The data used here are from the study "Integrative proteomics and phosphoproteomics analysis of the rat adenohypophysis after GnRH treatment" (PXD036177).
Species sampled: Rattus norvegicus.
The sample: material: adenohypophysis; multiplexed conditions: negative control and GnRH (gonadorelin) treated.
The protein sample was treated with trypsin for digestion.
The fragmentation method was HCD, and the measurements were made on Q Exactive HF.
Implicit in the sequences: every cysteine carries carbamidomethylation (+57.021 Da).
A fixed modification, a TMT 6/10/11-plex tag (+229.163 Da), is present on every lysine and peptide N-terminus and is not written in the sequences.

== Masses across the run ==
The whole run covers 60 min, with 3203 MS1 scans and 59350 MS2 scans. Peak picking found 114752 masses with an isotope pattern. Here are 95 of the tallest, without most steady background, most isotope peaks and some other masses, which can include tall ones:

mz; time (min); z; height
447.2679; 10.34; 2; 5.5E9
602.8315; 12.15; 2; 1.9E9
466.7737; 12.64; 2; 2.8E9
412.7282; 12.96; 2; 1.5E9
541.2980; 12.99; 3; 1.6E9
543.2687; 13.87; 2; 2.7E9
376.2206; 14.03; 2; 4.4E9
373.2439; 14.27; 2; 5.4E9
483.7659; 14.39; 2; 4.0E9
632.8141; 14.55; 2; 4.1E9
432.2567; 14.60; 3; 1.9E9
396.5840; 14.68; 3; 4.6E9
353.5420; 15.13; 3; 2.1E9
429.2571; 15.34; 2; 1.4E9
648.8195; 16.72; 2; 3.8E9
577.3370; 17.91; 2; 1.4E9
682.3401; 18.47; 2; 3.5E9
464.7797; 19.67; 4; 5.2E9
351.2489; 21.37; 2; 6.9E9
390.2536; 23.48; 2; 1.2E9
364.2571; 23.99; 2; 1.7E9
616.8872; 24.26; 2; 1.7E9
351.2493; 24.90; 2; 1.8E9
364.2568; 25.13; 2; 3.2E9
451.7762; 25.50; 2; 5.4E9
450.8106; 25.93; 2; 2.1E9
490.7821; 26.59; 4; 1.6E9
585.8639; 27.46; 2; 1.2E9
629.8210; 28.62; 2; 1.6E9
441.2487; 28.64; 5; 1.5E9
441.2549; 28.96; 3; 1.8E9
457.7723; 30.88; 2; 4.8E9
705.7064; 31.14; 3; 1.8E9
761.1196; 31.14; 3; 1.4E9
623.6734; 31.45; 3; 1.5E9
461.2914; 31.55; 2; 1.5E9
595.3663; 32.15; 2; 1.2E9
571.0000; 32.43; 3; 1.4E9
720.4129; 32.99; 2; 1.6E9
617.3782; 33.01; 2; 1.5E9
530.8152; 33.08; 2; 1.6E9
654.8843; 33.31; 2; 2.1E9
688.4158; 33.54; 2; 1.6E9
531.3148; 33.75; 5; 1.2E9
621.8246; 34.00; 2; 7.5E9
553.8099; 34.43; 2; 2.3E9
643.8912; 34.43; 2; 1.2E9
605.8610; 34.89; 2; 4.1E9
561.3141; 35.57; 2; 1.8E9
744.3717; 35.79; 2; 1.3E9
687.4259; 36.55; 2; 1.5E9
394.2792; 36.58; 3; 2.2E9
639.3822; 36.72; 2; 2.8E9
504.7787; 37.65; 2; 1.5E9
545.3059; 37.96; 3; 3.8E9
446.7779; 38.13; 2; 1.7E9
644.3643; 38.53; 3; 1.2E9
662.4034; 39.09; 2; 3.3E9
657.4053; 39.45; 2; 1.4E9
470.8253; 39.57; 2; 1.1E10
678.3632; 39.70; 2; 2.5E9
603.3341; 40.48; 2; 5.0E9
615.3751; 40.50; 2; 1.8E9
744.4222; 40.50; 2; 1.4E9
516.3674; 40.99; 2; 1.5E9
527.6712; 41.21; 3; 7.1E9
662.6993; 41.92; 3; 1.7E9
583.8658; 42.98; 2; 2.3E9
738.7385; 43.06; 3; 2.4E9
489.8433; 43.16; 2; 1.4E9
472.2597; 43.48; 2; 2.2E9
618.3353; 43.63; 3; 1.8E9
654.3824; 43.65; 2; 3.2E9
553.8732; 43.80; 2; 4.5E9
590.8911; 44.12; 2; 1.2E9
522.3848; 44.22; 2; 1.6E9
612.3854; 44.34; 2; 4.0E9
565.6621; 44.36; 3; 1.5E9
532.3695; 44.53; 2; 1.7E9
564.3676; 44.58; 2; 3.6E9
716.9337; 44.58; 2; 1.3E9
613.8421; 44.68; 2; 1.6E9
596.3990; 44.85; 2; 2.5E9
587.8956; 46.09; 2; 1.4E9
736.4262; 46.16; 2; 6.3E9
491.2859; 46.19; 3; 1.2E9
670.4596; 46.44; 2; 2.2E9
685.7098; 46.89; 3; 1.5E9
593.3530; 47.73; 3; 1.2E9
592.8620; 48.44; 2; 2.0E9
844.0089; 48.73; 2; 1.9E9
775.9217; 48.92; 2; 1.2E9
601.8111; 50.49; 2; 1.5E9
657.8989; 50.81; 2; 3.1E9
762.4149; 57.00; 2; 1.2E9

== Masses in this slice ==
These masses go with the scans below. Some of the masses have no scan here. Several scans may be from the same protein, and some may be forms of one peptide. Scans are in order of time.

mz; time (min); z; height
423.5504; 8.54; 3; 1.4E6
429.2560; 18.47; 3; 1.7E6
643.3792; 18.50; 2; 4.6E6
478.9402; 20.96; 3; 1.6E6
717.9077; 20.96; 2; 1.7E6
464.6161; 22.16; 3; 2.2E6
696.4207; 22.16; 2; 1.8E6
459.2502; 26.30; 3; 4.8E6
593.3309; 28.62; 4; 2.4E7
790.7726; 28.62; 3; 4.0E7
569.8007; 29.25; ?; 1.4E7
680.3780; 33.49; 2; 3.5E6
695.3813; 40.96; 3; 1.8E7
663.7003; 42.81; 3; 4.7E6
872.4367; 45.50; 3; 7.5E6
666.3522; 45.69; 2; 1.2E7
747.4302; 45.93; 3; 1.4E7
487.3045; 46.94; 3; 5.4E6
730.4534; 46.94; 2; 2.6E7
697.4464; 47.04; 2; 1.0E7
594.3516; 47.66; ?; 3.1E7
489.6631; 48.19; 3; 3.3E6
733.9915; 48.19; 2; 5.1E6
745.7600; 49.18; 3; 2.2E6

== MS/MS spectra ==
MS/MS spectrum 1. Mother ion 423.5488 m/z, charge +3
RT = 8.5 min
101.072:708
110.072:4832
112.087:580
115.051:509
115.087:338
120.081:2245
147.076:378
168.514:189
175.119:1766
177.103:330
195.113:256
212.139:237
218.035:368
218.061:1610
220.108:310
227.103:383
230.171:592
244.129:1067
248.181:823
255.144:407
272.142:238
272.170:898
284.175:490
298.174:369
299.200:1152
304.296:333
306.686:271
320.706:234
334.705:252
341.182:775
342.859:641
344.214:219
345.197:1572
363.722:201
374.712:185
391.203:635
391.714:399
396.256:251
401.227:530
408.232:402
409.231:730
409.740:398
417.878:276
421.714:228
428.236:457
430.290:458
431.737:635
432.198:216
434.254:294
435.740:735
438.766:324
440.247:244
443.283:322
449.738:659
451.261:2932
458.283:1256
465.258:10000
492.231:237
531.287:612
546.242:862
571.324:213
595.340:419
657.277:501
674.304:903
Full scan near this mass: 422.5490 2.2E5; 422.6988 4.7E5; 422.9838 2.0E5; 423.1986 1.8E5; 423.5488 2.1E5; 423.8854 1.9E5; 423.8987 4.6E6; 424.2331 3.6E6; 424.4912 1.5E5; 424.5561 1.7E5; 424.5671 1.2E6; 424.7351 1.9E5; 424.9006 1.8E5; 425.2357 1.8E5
Proposed sequence: DLHQNCPR (90%)
Source protein: Protein-lysine N-trimethyltransferase SMYD5 (Smyd5, D3ZII8)
Fragment matches:
101.072 immonium Q
110.072 immonium H
112.087 immonium R-NH3
175.119 y(1)
230.171 intact tag
255.144 y(2)-NH3
272.170 y(2)
298.174 b(3)^2+
345.197 b(1)
417.878 prec-NH3^3+
430.290 a(2)
432.198 y(3)
458.283 b(2)
546.242 y(4)
595.340 b(3)
657.277 y(5)-NH3
674.304 y(5)

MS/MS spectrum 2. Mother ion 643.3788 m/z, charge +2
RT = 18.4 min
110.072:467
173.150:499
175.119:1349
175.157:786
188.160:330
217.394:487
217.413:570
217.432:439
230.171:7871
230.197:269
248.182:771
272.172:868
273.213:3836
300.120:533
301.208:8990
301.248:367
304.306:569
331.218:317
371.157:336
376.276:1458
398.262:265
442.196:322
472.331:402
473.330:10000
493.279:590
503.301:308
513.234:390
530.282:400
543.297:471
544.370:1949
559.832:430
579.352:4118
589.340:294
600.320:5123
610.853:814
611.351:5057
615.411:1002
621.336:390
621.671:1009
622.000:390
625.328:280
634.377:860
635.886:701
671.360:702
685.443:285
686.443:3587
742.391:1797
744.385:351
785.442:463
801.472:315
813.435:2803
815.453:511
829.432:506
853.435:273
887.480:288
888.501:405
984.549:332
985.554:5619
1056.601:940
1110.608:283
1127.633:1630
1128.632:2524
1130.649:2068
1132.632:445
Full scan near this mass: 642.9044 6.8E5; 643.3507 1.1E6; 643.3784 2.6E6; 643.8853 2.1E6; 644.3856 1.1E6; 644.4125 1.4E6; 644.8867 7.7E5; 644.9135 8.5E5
Proposed sequence: APSDAAAPK (99%)
Source protein: DNA topoisomerase 2 (Top2b, A0A8I5Y7L4)
Fragment matches:
230.171 intact tag
273.213 a(1)
300.120 int. PSD
301.208 b(1)
371.157 int. PSDA
376.276 y(1)
398.262 b(2)
442.196 int. PSDAA
473.330 y(2)
493.279 y(8)^2+
513.234 int. PSDAAA
544.370 y(3)
600.320 b(4)
615.411 y(4)
634.377 prec-H2O^2+
671.360 b(5)
686.443 y(5)
742.391 b(6)
785.442 a(7)
801.472 y(6)
813.435 b(7)
888.501 y(7)
985.554 y(8)

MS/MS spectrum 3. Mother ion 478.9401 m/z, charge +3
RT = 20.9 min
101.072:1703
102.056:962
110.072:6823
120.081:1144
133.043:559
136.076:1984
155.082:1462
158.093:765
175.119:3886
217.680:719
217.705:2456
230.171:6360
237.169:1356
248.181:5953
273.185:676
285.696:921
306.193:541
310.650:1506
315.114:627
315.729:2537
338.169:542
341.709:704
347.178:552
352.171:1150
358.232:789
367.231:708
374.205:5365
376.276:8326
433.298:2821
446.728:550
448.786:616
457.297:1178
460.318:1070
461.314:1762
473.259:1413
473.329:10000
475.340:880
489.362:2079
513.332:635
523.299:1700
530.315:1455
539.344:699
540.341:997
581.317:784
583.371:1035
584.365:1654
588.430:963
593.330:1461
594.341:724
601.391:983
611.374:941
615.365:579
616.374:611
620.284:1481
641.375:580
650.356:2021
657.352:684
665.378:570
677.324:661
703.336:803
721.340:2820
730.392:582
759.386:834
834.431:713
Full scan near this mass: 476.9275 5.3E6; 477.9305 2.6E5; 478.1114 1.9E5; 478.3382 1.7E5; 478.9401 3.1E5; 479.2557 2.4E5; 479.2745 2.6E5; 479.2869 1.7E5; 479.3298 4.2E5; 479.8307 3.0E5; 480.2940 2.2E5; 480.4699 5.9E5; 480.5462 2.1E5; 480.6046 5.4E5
Proposed sequence: ENM[Oxidation]TLQPK (99%)
Source protein: DNA topoisomerase 2 (Top2b, A0A8I5Y7L4)
Fragment matches:
101.072 immonium Q
102.056 immonium E
230.171 intact tag
237.169 y(2)^2+
376.276 y(1)
473.259 b(2)
473.329 y(2)
584.365 y(3)-NH3
601.391 y(3)
620.284 b(3)
703.336 b(4)-H2O
721.340 b(4)
834.431 b(5)

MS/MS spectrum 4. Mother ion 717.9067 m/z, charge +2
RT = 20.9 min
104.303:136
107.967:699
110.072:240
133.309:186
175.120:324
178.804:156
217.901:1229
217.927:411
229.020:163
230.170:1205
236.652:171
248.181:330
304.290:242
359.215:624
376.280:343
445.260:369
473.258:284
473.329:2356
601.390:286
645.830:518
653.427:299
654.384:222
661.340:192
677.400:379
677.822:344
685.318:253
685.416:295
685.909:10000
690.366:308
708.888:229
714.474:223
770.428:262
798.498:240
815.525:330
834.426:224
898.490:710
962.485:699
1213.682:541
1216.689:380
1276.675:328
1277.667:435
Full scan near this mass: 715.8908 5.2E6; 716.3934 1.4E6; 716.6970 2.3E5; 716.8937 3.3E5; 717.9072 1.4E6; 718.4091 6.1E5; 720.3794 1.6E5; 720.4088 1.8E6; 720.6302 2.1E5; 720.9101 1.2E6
The same neutral mass as scan 3, at another charge and at about the same time. Shared peaks include that scan's b(2), b(5), y(1), y(2) and y(3).
Proposed sequence: ENM[Oxidation]TLQPK (99%)
Source protein: DNA topoisomerase 2 (Top2b, A0A8I5Y7L4)
Fragment matches:
230.170 intact tag
359.215 b(1)
376.280 y(1)
445.260 a(2)
473.258 b(2)
473.329 y(2)
601.390 y(3)
685.909 prec-CH4SO^2+
714.474 y(4)
770.428 b(5)-CH4SO
798.498 y(5)-NH3
815.525 y(5)
834.426 b(5)
898.490 b(6)-CH4SO
962.485 b(6)

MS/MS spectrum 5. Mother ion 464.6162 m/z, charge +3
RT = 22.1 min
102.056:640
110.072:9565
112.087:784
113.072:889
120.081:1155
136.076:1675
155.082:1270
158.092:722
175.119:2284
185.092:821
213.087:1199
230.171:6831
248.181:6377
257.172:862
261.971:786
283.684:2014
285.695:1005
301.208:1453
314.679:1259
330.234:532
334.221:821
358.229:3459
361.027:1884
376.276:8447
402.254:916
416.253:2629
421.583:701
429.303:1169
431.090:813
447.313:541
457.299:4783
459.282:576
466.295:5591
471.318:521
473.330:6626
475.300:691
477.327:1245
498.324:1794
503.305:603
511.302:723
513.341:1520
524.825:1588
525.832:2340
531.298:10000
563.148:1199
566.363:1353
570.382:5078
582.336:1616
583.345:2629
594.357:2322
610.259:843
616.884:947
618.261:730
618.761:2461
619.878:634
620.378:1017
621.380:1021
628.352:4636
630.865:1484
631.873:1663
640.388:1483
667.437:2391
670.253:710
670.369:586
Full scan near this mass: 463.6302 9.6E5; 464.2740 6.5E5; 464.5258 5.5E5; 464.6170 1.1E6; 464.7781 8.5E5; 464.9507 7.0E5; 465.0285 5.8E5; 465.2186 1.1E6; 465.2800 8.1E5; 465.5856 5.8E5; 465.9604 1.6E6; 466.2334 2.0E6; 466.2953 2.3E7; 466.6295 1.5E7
Proposed sequence: ATEPPPPPK (99%)
Source protein: Cyclin-K (Ccnk, A1L1L5)
Fragment matches:
102.056 immonium E
230.171 intact tag
285.695 y(3)^2+
301.208 b(1)
334.221 y(4)^2+
376.276 y(1)
402.254 b(2)
473.330 y(2)
503.305 a(3)
531.298 b(3)
570.382 y(3)
628.352 b(4)
667.437 y(4)

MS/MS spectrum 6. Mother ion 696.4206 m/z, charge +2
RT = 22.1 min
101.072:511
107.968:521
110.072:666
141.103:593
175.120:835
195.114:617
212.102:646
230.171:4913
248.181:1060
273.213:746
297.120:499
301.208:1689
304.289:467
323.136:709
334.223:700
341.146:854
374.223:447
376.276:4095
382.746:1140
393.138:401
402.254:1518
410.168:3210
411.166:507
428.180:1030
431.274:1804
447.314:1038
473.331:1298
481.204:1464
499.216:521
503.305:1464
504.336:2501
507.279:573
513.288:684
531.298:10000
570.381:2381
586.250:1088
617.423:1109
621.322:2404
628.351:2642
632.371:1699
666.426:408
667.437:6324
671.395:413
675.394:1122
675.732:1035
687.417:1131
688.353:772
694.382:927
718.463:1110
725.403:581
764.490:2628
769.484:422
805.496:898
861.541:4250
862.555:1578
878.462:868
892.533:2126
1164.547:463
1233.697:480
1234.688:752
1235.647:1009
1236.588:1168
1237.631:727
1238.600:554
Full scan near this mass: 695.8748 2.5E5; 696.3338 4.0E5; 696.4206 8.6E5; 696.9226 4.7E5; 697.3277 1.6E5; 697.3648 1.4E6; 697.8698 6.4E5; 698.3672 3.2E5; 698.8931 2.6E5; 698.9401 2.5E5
The same neutral mass as scan 5, in a different charge state and at about the same time. Recurring here: scan 5's b(2), b(3), b(4), y(1), y(2), y(3), y(4) and y(4)^2+.
Proposed sequence: ATEPPPPPK (99%)
Source protein: Cyclin-K (Ccnk, A1L1L5)
Fragment matches:
195.114 int. PP
230.171 intact tag
273.213 a(1)
301.208 b(1)
334.223 y(4)^2+
376.276 y(1)
382.746 y(5)^2+
402.254 b(2)
431.274 y(6)^2+
473.331 y(2)
503.305 a(3)
513.288 b(3)-H2O
531.298 b(3)
570.381 y(3)
628.351 b(4)
667.437 y(4)
687.417 prec-H2O^2+
725.403 b(5)
764.490 y(5)
861.541 y(6)

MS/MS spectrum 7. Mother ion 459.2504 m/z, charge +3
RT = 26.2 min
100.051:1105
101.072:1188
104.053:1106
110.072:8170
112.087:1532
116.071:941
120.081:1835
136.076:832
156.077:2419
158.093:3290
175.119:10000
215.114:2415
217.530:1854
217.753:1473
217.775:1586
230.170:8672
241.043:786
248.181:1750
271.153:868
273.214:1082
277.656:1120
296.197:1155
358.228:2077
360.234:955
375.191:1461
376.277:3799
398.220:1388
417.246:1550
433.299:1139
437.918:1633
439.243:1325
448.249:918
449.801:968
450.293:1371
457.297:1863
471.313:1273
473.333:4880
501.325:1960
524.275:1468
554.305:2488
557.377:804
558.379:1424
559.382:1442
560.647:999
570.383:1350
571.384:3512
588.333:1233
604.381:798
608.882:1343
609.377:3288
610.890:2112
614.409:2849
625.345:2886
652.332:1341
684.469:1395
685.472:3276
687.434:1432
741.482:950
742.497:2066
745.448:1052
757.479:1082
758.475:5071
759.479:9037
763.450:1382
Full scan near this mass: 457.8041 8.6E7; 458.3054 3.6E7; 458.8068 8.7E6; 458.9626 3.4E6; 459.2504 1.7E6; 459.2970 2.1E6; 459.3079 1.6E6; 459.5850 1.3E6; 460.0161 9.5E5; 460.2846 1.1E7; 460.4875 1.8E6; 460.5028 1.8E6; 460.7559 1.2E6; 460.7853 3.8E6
Proposed sequence: FM[Oxidation]QVAHLER (99%)
Source protein: RNA helicase (Dhx15, D3ZD97)
Fragment matches:
101.072 immonium Q
104.053 immonium M
110.072 immonium H
112.087 immonium R-NH3
120.081 immonium F
158.093 y(1)-NH3
175.119 y(1)
230.170 intact tag
277.656 y(4)^2+
417.246 y(3)
437.918 prec-CH4SO^3+
524.275 b(2)
554.305 y(4)
588.333 b(3)-CH4SO
625.345 y(5)
652.332 b(3)

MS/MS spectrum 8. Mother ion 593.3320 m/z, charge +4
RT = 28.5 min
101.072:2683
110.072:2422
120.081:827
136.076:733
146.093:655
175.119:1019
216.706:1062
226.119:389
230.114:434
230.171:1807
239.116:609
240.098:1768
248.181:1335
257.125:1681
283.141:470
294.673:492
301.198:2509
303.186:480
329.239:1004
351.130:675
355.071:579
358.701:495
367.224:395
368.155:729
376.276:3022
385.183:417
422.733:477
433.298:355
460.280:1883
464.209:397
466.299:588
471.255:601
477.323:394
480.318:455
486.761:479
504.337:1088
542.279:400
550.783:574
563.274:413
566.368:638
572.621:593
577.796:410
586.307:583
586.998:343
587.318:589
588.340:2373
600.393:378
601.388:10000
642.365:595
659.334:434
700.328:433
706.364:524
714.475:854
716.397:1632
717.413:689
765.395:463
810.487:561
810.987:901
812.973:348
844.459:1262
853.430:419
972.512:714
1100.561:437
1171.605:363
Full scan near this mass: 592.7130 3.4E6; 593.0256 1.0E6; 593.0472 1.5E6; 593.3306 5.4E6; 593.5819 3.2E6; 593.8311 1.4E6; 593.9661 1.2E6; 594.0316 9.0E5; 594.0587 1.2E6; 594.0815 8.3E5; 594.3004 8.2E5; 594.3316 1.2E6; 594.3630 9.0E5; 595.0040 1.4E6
Proposed sequence: VMQQQQQATQQQLPQK (99%)
Source protein: Splicing factor 3A subunit 1 (Sf3a1, D3ZQM0)
Fragment matches:
101.072 immonium Q
226.119 int. PQ
230.114 int. TQ
230.171 intact tag
257.125 int. QQ
301.198 y(3)^2+
329.239 b(1)
376.276 y(1)
385.183 int. QQQ
460.280 b(2)
504.337 y(2)
588.340 b(3)
601.388 y(3)
714.475 y(4)
716.397 b(4)
844.459 b(5)
972.512 b(6)
1100.561 b(7)
1171.605 b(8)

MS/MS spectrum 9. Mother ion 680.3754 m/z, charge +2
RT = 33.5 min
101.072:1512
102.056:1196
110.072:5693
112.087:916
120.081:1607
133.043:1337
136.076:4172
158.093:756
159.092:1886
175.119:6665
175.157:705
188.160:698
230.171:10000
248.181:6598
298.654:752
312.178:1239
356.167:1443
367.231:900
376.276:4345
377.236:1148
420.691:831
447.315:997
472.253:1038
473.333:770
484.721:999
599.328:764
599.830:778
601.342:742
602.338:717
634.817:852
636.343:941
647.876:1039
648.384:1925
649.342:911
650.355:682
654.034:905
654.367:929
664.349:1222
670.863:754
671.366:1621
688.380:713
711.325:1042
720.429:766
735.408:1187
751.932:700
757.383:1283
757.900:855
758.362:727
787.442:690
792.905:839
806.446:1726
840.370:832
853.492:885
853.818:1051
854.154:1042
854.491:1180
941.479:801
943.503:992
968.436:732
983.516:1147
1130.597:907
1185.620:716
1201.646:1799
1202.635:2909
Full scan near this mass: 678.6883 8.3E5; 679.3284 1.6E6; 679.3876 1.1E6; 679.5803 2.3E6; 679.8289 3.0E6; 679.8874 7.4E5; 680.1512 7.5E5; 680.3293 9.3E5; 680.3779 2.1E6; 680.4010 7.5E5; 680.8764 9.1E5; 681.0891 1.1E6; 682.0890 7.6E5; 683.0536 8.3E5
Proposed sequence: FMQVAHLER (98%)
Source protein: RNA helicase (Dhx15, D3ZD97)
Fragment matches:
101.072 immonium Q
102.056 immonium E
110.072 immonium H
112.087 immonium R-NH3
120.081 immonium F
158.093 y(1)-NH3
175.119 y(1)
230.171 intact tag
377.236 b(1)
472.253 b(6)^2+
636.343 b(3)
671.366 prec-H2O^2+
735.408 b(4)
806.446 b(5)
943.503 b(6)
983.516 y(8)
1185.620 b(8)

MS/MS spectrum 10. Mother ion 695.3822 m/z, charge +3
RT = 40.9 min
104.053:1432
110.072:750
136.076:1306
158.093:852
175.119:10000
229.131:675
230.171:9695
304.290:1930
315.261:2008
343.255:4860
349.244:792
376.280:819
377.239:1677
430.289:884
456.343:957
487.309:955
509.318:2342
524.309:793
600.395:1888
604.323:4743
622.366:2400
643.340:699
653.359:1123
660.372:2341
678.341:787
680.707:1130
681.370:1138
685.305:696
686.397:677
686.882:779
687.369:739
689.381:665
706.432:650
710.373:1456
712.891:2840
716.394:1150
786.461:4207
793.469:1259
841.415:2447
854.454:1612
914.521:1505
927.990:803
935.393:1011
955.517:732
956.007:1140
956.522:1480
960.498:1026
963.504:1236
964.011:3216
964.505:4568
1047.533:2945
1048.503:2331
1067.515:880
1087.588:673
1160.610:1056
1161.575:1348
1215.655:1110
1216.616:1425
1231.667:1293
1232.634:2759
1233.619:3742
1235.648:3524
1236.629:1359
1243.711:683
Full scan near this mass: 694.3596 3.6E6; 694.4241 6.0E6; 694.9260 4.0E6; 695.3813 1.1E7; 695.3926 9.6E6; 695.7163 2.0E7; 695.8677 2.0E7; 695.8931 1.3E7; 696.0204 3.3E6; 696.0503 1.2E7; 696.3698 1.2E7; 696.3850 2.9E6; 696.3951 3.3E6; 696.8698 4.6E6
Proposed sequence: FFEGMPEKPSTTVR (99%)
Source protein: a variant or close relative of DNA mismatch repair protein Msh2 (Msh2, P54275)
Fragment matches:
104.053 immonium M
158.093 y(1)-NH3
175.119 y(1)
230.171 intact tag
349.244 a(1)
377.239 b(1)
509.318 y(7)^2+
524.309 b(2)
622.366 y(9)^2+
643.340 y(6)-NH3
653.359 b(3)
660.372 y(6)
689.381 prec-H2O^3+
710.373 b(4)
712.891 b(8)^2+
716.394 y(11)^2+
841.415 b(5)
854.454 y(13)^2+
955.517 b(13)^2+
1067.515 b(7)

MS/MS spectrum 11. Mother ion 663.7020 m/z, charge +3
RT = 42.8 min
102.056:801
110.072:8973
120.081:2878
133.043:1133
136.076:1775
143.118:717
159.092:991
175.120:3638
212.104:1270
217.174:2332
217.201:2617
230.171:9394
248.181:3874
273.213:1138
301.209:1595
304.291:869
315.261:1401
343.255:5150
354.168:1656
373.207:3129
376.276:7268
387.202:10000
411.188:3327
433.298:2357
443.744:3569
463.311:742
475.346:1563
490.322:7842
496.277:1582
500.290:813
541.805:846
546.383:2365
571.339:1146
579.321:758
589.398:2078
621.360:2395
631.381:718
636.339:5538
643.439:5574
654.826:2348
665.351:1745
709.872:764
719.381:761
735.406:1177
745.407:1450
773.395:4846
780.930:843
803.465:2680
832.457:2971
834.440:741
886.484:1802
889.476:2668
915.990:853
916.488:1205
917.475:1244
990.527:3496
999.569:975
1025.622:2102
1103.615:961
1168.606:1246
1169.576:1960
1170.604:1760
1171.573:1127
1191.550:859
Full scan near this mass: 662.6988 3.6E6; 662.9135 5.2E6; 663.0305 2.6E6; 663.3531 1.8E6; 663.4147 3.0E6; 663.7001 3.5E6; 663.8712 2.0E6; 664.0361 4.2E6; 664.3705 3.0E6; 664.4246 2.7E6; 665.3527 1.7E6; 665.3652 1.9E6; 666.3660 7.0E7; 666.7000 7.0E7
Proposed sequence: QMFHIITGPNMGGK (99%)
Source protein: DNA mismatch repair protein Msh2 (Msh2, P54275)
Fragment matches:
110.072 immonium H
120.081 immonium F
212.104 int. PN
230.171 intact tag
376.276 y(1)
387.202 b(4)^2+
433.298 y(2)
443.744 b(5)^2+
490.322 y(3)
500.290 b(6)^2+
541.805 b(7)-H2O^2+
579.321 b(8)^2+
621.360 y(4)
636.339 b(3)
735.406 y(5)
745.407 a(4)
773.395 b(4)
832.457 y(6)
886.484 b(5)
889.476 y(7)
990.527 y(8)
999.569 b(6)
1103.615 y(9)

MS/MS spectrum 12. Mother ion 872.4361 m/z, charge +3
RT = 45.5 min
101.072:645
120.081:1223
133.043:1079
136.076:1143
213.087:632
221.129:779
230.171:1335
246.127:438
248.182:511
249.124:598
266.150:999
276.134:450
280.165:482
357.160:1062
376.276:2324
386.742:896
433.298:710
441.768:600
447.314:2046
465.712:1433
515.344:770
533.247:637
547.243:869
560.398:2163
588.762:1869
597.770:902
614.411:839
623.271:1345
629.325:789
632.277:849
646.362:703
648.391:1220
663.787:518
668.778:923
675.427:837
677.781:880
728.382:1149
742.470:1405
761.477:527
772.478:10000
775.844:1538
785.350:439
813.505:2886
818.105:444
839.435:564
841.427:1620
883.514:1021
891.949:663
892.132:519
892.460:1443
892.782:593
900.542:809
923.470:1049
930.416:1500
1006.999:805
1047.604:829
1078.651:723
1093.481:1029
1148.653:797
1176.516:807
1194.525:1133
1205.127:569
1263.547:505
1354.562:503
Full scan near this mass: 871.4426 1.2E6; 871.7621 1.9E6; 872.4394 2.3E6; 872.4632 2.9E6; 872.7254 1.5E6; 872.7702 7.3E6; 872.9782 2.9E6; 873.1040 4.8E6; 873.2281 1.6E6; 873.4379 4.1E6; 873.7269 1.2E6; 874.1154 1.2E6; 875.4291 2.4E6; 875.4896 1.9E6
Proposed sequence: HFDGEDYTCITFQPDLAK (99%)
Source protein: DNA topoisomerase 2 (Top2b, A0A8I5Y7L4)
Fragment matches:
101.072 immonium Q
120.081 immonium F
133.043 immonium C(cam)
136.076 immonium Y
213.087 int. PD
221.129 int. TF-CO
230.171 intact tag
249.124 int. TF
276.134 int. FQ
376.276 y(1)
386.742 y(5)^2+
441.768 y(6)-H2O^2+
447.314 y(2)
465.712 b(6)^2+
547.243 b(7)^2+
560.398 y(3)
588.762 b(8)-H2O^2+
597.770 b(8)^2+
629.325 b(3)
668.778 b(9)-H2O^2+
675.427 y(4)
677.781 b(9)^2+
772.478 y(5)
775.844 b(11)-H2O^2+
883.514 y(6)-NH3
891.949 y(13)-H2O^2+
900.542 y(6)
930.416 b(6)
1047.604 y(7)
1093.481 b(7)
1148.653 y(8)
1176.516 b(8)-H2O
1194.525 b(8)
1354.562 b(9)

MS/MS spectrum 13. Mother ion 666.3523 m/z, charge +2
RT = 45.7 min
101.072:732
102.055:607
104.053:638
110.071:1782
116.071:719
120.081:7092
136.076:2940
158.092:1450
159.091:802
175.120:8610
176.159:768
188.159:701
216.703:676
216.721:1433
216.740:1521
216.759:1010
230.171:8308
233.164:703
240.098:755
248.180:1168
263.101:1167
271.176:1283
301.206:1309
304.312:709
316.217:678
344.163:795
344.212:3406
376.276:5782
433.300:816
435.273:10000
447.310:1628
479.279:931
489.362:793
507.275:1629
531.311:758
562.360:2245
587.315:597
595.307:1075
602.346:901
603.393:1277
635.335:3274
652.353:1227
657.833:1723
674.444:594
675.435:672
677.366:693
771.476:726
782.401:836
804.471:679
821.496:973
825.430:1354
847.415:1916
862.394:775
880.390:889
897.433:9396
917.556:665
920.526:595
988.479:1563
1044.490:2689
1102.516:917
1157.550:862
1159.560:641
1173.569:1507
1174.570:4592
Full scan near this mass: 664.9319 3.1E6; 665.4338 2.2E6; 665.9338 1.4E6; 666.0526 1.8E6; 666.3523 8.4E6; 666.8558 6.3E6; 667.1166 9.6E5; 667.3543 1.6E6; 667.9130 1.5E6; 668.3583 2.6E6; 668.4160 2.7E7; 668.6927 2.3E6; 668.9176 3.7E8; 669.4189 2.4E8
Proposed sequence: NYQFDFLR (99%)
Source protein: Splicing factor 3A subunit 1 (Sf3a1, D3ZQM0)
Fragment matches:
101.072 immonium Q
120.081 immonium F
136.076 immonium Y
158.092 y(1)-NH3
175.120 y(1)
230.171 intact tag
263.101 int. FD
271.176 y(2)-NH3
316.217 a(1)
344.212 b(1)
435.273 y(3)
479.279 a(2)
507.275 b(2)
635.335 b(3)
657.833 prec-NH3^2+
782.401 b(4)
825.430 y(6)
880.390 b(5)-NH3
897.433 b(5)
988.479 y(7)
1044.490 b(6)

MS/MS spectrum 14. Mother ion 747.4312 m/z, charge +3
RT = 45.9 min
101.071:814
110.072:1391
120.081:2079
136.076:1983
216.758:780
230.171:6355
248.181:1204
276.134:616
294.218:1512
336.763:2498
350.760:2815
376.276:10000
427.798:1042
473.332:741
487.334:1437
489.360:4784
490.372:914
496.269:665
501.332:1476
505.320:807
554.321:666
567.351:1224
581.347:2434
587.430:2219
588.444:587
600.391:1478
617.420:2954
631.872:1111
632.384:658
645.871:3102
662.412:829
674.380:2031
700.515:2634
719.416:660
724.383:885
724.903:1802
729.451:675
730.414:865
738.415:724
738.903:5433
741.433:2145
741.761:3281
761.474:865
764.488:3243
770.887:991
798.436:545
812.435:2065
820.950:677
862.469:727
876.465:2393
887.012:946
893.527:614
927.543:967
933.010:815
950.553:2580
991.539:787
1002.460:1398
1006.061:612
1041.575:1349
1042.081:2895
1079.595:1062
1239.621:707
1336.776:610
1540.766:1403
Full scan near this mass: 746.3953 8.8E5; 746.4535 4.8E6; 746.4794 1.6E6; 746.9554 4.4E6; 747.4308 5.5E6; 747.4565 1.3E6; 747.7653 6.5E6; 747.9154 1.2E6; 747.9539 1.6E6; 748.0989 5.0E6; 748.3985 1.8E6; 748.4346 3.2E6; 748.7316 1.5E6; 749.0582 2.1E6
Proposed sequence: KIPGFCEGEFQIK (99%)
Source protein: Serine incorporator 3 (Serinc3, Q5U2V2)
Fragment matches:
101.071 immonium Q
120.081 immonium F
230.171 intact tag
276.134 int. FQ
294.218 b(1)^2+
350.760 b(2)^2+
376.276 y(1)
427.798 b(4)^2+
489.360 y(2)
501.332 b(5)^2+
581.347 b(6)^2+
587.430 b(1)
600.391 y(3)-NH3
617.420 y(3)
645.871 b(7)^2+
674.380 b(8)^2+
700.515 b(2)
738.903 b(9)^2+
741.433 prec-H2O^3+
741.761 prec-NH3^3+
764.488 y(4)
770.887 y(11)^2+
812.435 b(10)^2+
876.465 b(11)^2+
893.527 y(5)
933.010 b(12)^2+
950.553 y(6)
1079.595 y(7)
1239.621 y(8)
1540.766 y(11)

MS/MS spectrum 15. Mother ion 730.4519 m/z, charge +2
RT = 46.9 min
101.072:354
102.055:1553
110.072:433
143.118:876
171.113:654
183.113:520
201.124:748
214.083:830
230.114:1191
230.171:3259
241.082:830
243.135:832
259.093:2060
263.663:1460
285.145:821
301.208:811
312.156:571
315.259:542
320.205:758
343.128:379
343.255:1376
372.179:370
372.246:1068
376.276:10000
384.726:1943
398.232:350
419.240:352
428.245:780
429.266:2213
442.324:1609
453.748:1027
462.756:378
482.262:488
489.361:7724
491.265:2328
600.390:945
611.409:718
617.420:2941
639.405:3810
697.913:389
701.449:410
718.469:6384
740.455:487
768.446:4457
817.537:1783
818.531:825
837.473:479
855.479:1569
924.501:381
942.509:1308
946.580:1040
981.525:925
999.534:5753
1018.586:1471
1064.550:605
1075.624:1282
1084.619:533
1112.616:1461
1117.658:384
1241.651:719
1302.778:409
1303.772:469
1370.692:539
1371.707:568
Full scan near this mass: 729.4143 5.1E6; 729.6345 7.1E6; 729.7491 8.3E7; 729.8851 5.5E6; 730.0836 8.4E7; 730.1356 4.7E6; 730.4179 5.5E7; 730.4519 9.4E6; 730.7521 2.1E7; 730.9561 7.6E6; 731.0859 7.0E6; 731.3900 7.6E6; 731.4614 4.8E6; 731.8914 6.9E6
Proposed sequence: IVPEITAMK (50%)
Source protein: DNA topoisomerase 2 (Top2b, A0A8I5Y7L4), if the peptide is right
Fragment matches:
102.055 immonium E
230.171 intact tag
315.259 a(1)
343.255 b(1)
376.276 y(1)
442.324 b(2)
1018.586 y(7)
1084.619 b(8)
1117.658 y(8)

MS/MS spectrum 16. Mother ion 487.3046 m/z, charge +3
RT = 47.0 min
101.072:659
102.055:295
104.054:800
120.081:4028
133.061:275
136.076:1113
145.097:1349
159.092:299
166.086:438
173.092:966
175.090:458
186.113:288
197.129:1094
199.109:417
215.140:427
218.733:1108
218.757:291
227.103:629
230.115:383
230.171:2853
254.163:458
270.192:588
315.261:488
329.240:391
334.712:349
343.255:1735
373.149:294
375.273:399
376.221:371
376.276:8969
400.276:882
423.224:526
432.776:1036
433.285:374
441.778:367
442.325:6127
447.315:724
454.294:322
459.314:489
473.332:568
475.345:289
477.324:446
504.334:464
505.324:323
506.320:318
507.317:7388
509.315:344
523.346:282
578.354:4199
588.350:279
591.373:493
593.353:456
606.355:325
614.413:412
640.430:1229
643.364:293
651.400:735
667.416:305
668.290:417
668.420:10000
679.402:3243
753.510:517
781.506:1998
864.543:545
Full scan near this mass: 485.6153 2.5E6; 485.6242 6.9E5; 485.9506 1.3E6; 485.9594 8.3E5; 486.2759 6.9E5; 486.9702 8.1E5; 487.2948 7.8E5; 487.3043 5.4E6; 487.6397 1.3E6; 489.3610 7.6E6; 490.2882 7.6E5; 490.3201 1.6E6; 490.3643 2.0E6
Proposed sequence: IVPEITAMK (99%)
Source protein: DNA topoisomerase 2 (Top2b, A0A8I5Y7L4)
Fragment matches:
102.055 immonium E
104.054 immonium M
145.097 int. TA-CO
173.092 int. TA
197.129 int. VP
199.109 int. PE-CO
215.140 int. IT
227.103 int. PE
230.171 intact tag
254.163 y(2)^2+
315.261 a(1)
343.255 b(1)
376.276 y(1)
442.325 b(2)
507.317 y(2)
578.354 y(3)
668.420 b(4)
679.402 y(4)
753.510 a(5)
781.506 b(5)
864.543 b(6)-H2O

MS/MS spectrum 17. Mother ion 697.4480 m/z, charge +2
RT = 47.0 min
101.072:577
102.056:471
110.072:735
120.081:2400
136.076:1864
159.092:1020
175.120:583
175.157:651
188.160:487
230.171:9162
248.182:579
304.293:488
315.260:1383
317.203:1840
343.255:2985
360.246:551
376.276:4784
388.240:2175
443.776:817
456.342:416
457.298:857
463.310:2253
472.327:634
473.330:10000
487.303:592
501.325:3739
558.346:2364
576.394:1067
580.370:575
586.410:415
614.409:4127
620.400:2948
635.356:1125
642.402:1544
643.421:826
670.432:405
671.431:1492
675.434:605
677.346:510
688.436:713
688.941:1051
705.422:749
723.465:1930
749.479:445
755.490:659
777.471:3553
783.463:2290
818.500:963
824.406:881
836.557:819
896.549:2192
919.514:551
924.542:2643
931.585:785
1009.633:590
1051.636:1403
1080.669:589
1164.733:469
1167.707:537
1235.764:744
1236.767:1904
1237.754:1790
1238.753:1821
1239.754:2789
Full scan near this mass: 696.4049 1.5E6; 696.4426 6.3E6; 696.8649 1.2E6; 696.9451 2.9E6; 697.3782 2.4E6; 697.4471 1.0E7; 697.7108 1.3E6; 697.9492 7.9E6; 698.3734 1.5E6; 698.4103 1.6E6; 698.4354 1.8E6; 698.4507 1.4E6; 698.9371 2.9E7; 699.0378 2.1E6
Proposed sequence: INTIFISK (99%)
Source protein: General transcription and DNA repair factor IIH helicase/translocase subunit XPB (Ercc3, Q4G005)
Fragment matches:
120.081 immonium F
230.171 intact tag
315.260 a(1)
343.255 b(1)
376.276 y(1)
457.298 b(2)
463.310 y(2)
558.346 b(3)
576.394 y(3)
671.431 b(4)
688.436 prec-H2O^2+
688.941 prec-H2O^2+ 13C
723.465 y(4)
818.500 b(5)
931.585 b(6)
1051.636 y(7)

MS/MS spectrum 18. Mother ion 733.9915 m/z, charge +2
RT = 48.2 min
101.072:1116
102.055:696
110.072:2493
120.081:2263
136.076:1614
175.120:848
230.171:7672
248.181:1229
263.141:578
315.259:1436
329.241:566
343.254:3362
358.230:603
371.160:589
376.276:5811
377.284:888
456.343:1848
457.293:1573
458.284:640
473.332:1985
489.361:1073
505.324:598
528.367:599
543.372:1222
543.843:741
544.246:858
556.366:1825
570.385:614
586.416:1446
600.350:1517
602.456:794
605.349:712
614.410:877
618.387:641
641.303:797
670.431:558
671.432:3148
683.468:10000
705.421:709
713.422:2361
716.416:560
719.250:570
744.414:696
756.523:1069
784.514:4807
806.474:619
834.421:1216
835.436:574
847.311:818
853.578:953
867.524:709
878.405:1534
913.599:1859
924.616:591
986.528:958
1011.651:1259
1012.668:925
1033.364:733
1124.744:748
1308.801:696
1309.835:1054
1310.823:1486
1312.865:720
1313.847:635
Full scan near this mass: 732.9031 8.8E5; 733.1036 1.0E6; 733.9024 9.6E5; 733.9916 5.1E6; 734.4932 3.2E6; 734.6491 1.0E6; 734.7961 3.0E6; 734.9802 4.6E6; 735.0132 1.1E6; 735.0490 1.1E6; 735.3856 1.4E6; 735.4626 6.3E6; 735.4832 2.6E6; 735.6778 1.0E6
Proposed sequence: LISAGLPPLK (99%)
Source protein: RNA helicase (Dhx15, D3ZD97)
Fragment matches:
230.171 intact tag
315.259 a(1)
343.254 b(1)
376.276 y(1)
456.343 b(2)
489.361 y(2)
543.372 b(3)
586.416 y(3)
614.410 b(4)
671.432 b(5)
683.468 y(4)
756.523 a(6)
784.514 b(6)
853.578 y(6)
924.616 y(7)
1011.651 y(8)
1124.744 y(9)

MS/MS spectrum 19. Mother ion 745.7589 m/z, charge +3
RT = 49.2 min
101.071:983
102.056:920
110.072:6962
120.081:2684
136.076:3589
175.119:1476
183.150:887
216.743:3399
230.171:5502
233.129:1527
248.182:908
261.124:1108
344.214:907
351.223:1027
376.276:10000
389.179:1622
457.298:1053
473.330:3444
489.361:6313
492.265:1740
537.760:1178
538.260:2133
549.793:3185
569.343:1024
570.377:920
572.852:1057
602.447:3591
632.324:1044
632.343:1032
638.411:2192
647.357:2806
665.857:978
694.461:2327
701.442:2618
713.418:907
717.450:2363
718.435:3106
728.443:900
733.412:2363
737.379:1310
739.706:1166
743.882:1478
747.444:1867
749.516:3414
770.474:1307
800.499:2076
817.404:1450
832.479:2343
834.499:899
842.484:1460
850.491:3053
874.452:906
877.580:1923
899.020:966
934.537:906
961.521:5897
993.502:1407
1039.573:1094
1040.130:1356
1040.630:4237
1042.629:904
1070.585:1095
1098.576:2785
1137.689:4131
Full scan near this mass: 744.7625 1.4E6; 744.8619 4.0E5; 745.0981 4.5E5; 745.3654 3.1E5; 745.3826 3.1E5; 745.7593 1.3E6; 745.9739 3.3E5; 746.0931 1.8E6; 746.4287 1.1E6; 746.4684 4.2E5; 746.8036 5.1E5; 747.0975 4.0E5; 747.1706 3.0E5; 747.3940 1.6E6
Proposed sequence: FDLQVEHPYQFLLK (99%)
Source protein: Cyclin-K (Ccnk, A1L1L5)
Fragment matches:
101.071 immonium Q
102.056 immonium E
110.072 immonium H
120.081 immonium F
136.076 immonium Y
230.171 intact tag
233.129 int. PY-CO
261.124 int. PY
376.276 y(1)
489.361 y(2)
492.265 b(2)
549.793 b(7)^2+
569.343 y(7)^2+
602.447 y(3)
733.412 b(4)
743.882 b(10)^2+
749.516 y(4)
817.404 b(11)^2+
832.479 b(5)
877.580 y(5)
961.521 b(6)
1040.630 y(6)
1070.585 a(7)
1098.576 b(7)
1137.689 y(7)

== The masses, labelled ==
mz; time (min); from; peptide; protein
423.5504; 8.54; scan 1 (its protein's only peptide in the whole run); DLHQNCPR; Smyd5 (rests on one peptide)
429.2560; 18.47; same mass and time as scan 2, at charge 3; APSDAAAPK; Top2b
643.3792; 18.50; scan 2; APSDAAAPK; Top2b
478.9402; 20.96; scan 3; ENM[Oxidation]TLQPK; Top2b
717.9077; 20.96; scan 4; ENM[Oxidation]TLQPK; Top2b
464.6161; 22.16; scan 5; ATEPPPPPK; Ccnk
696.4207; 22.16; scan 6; ATEPPPPPK; Ccnk
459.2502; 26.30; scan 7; FM[Oxidation]QVAHLER; Dhx15
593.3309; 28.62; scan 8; VMQQQQQATQQQLPQK; Sf3a1
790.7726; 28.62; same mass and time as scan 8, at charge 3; VMQQQQQATQQQLPQK; Sf3a1
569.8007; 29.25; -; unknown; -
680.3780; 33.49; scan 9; FMQVAHLER; Dhx15
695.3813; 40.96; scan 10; FFEGMPEKPSTTVR; a variant or close relative of Msh2
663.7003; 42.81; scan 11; QMFHIITGPNMGGK; Msh2
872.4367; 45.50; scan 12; HFDGEDYTCITFQPDLAK; Top2b
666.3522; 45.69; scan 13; NYQFDFLR; Sf3a1
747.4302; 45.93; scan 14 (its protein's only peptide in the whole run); KIPGFCEGEFQIK; Serinc3 (rests on one peptide)
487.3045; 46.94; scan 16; IVPEITAMK; Top2b
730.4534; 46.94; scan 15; IVPEITAMK (uncertain); Top2b, if the peptide is right
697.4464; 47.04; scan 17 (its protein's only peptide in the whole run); INTIFISK; Ercc3 (rests on one peptide)
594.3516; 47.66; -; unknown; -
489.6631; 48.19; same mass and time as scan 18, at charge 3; LISAGLPPLK; Dhx15
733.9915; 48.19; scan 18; LISAGLPPLK; Dhx15
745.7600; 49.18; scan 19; FDLQVEHPYQFLLK; Ccnk

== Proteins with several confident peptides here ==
- Scans 2, 3, 4, 12 and 16: 4 peptides of DNA topoisomerase 2 (Top2b, A0A8I5Y7L4). These scans cover residues 217-234, 388-395, 1230-1238 and 1486-1494 of its 1614 residues. Scan 15 may belong here too.
- Scans 5, 6 and 19: 2 peptides of Cyclin-K (Ccnk, A1L1L5). These scans cover residues 153-166 and 355-363 of its 589 residues.
- Scans 7, 9 and 18: 2 peptides of RNA helicase (Dhx15, D3ZD97). These scans cover residues 70-79 and 699-707 of its 796 residues.
- Scans 8 and 13: 2 peptides of Splicing factor 3A subunit 1 (Sf3a1, D3ZQM0). These scans cover residues 116-131 and 192-199 of its 791 residues.
- Scans 10 and 11: 2 peptides of DNA mismatch repair protein Msh2 (Msh2, P54275) or of its close relatives.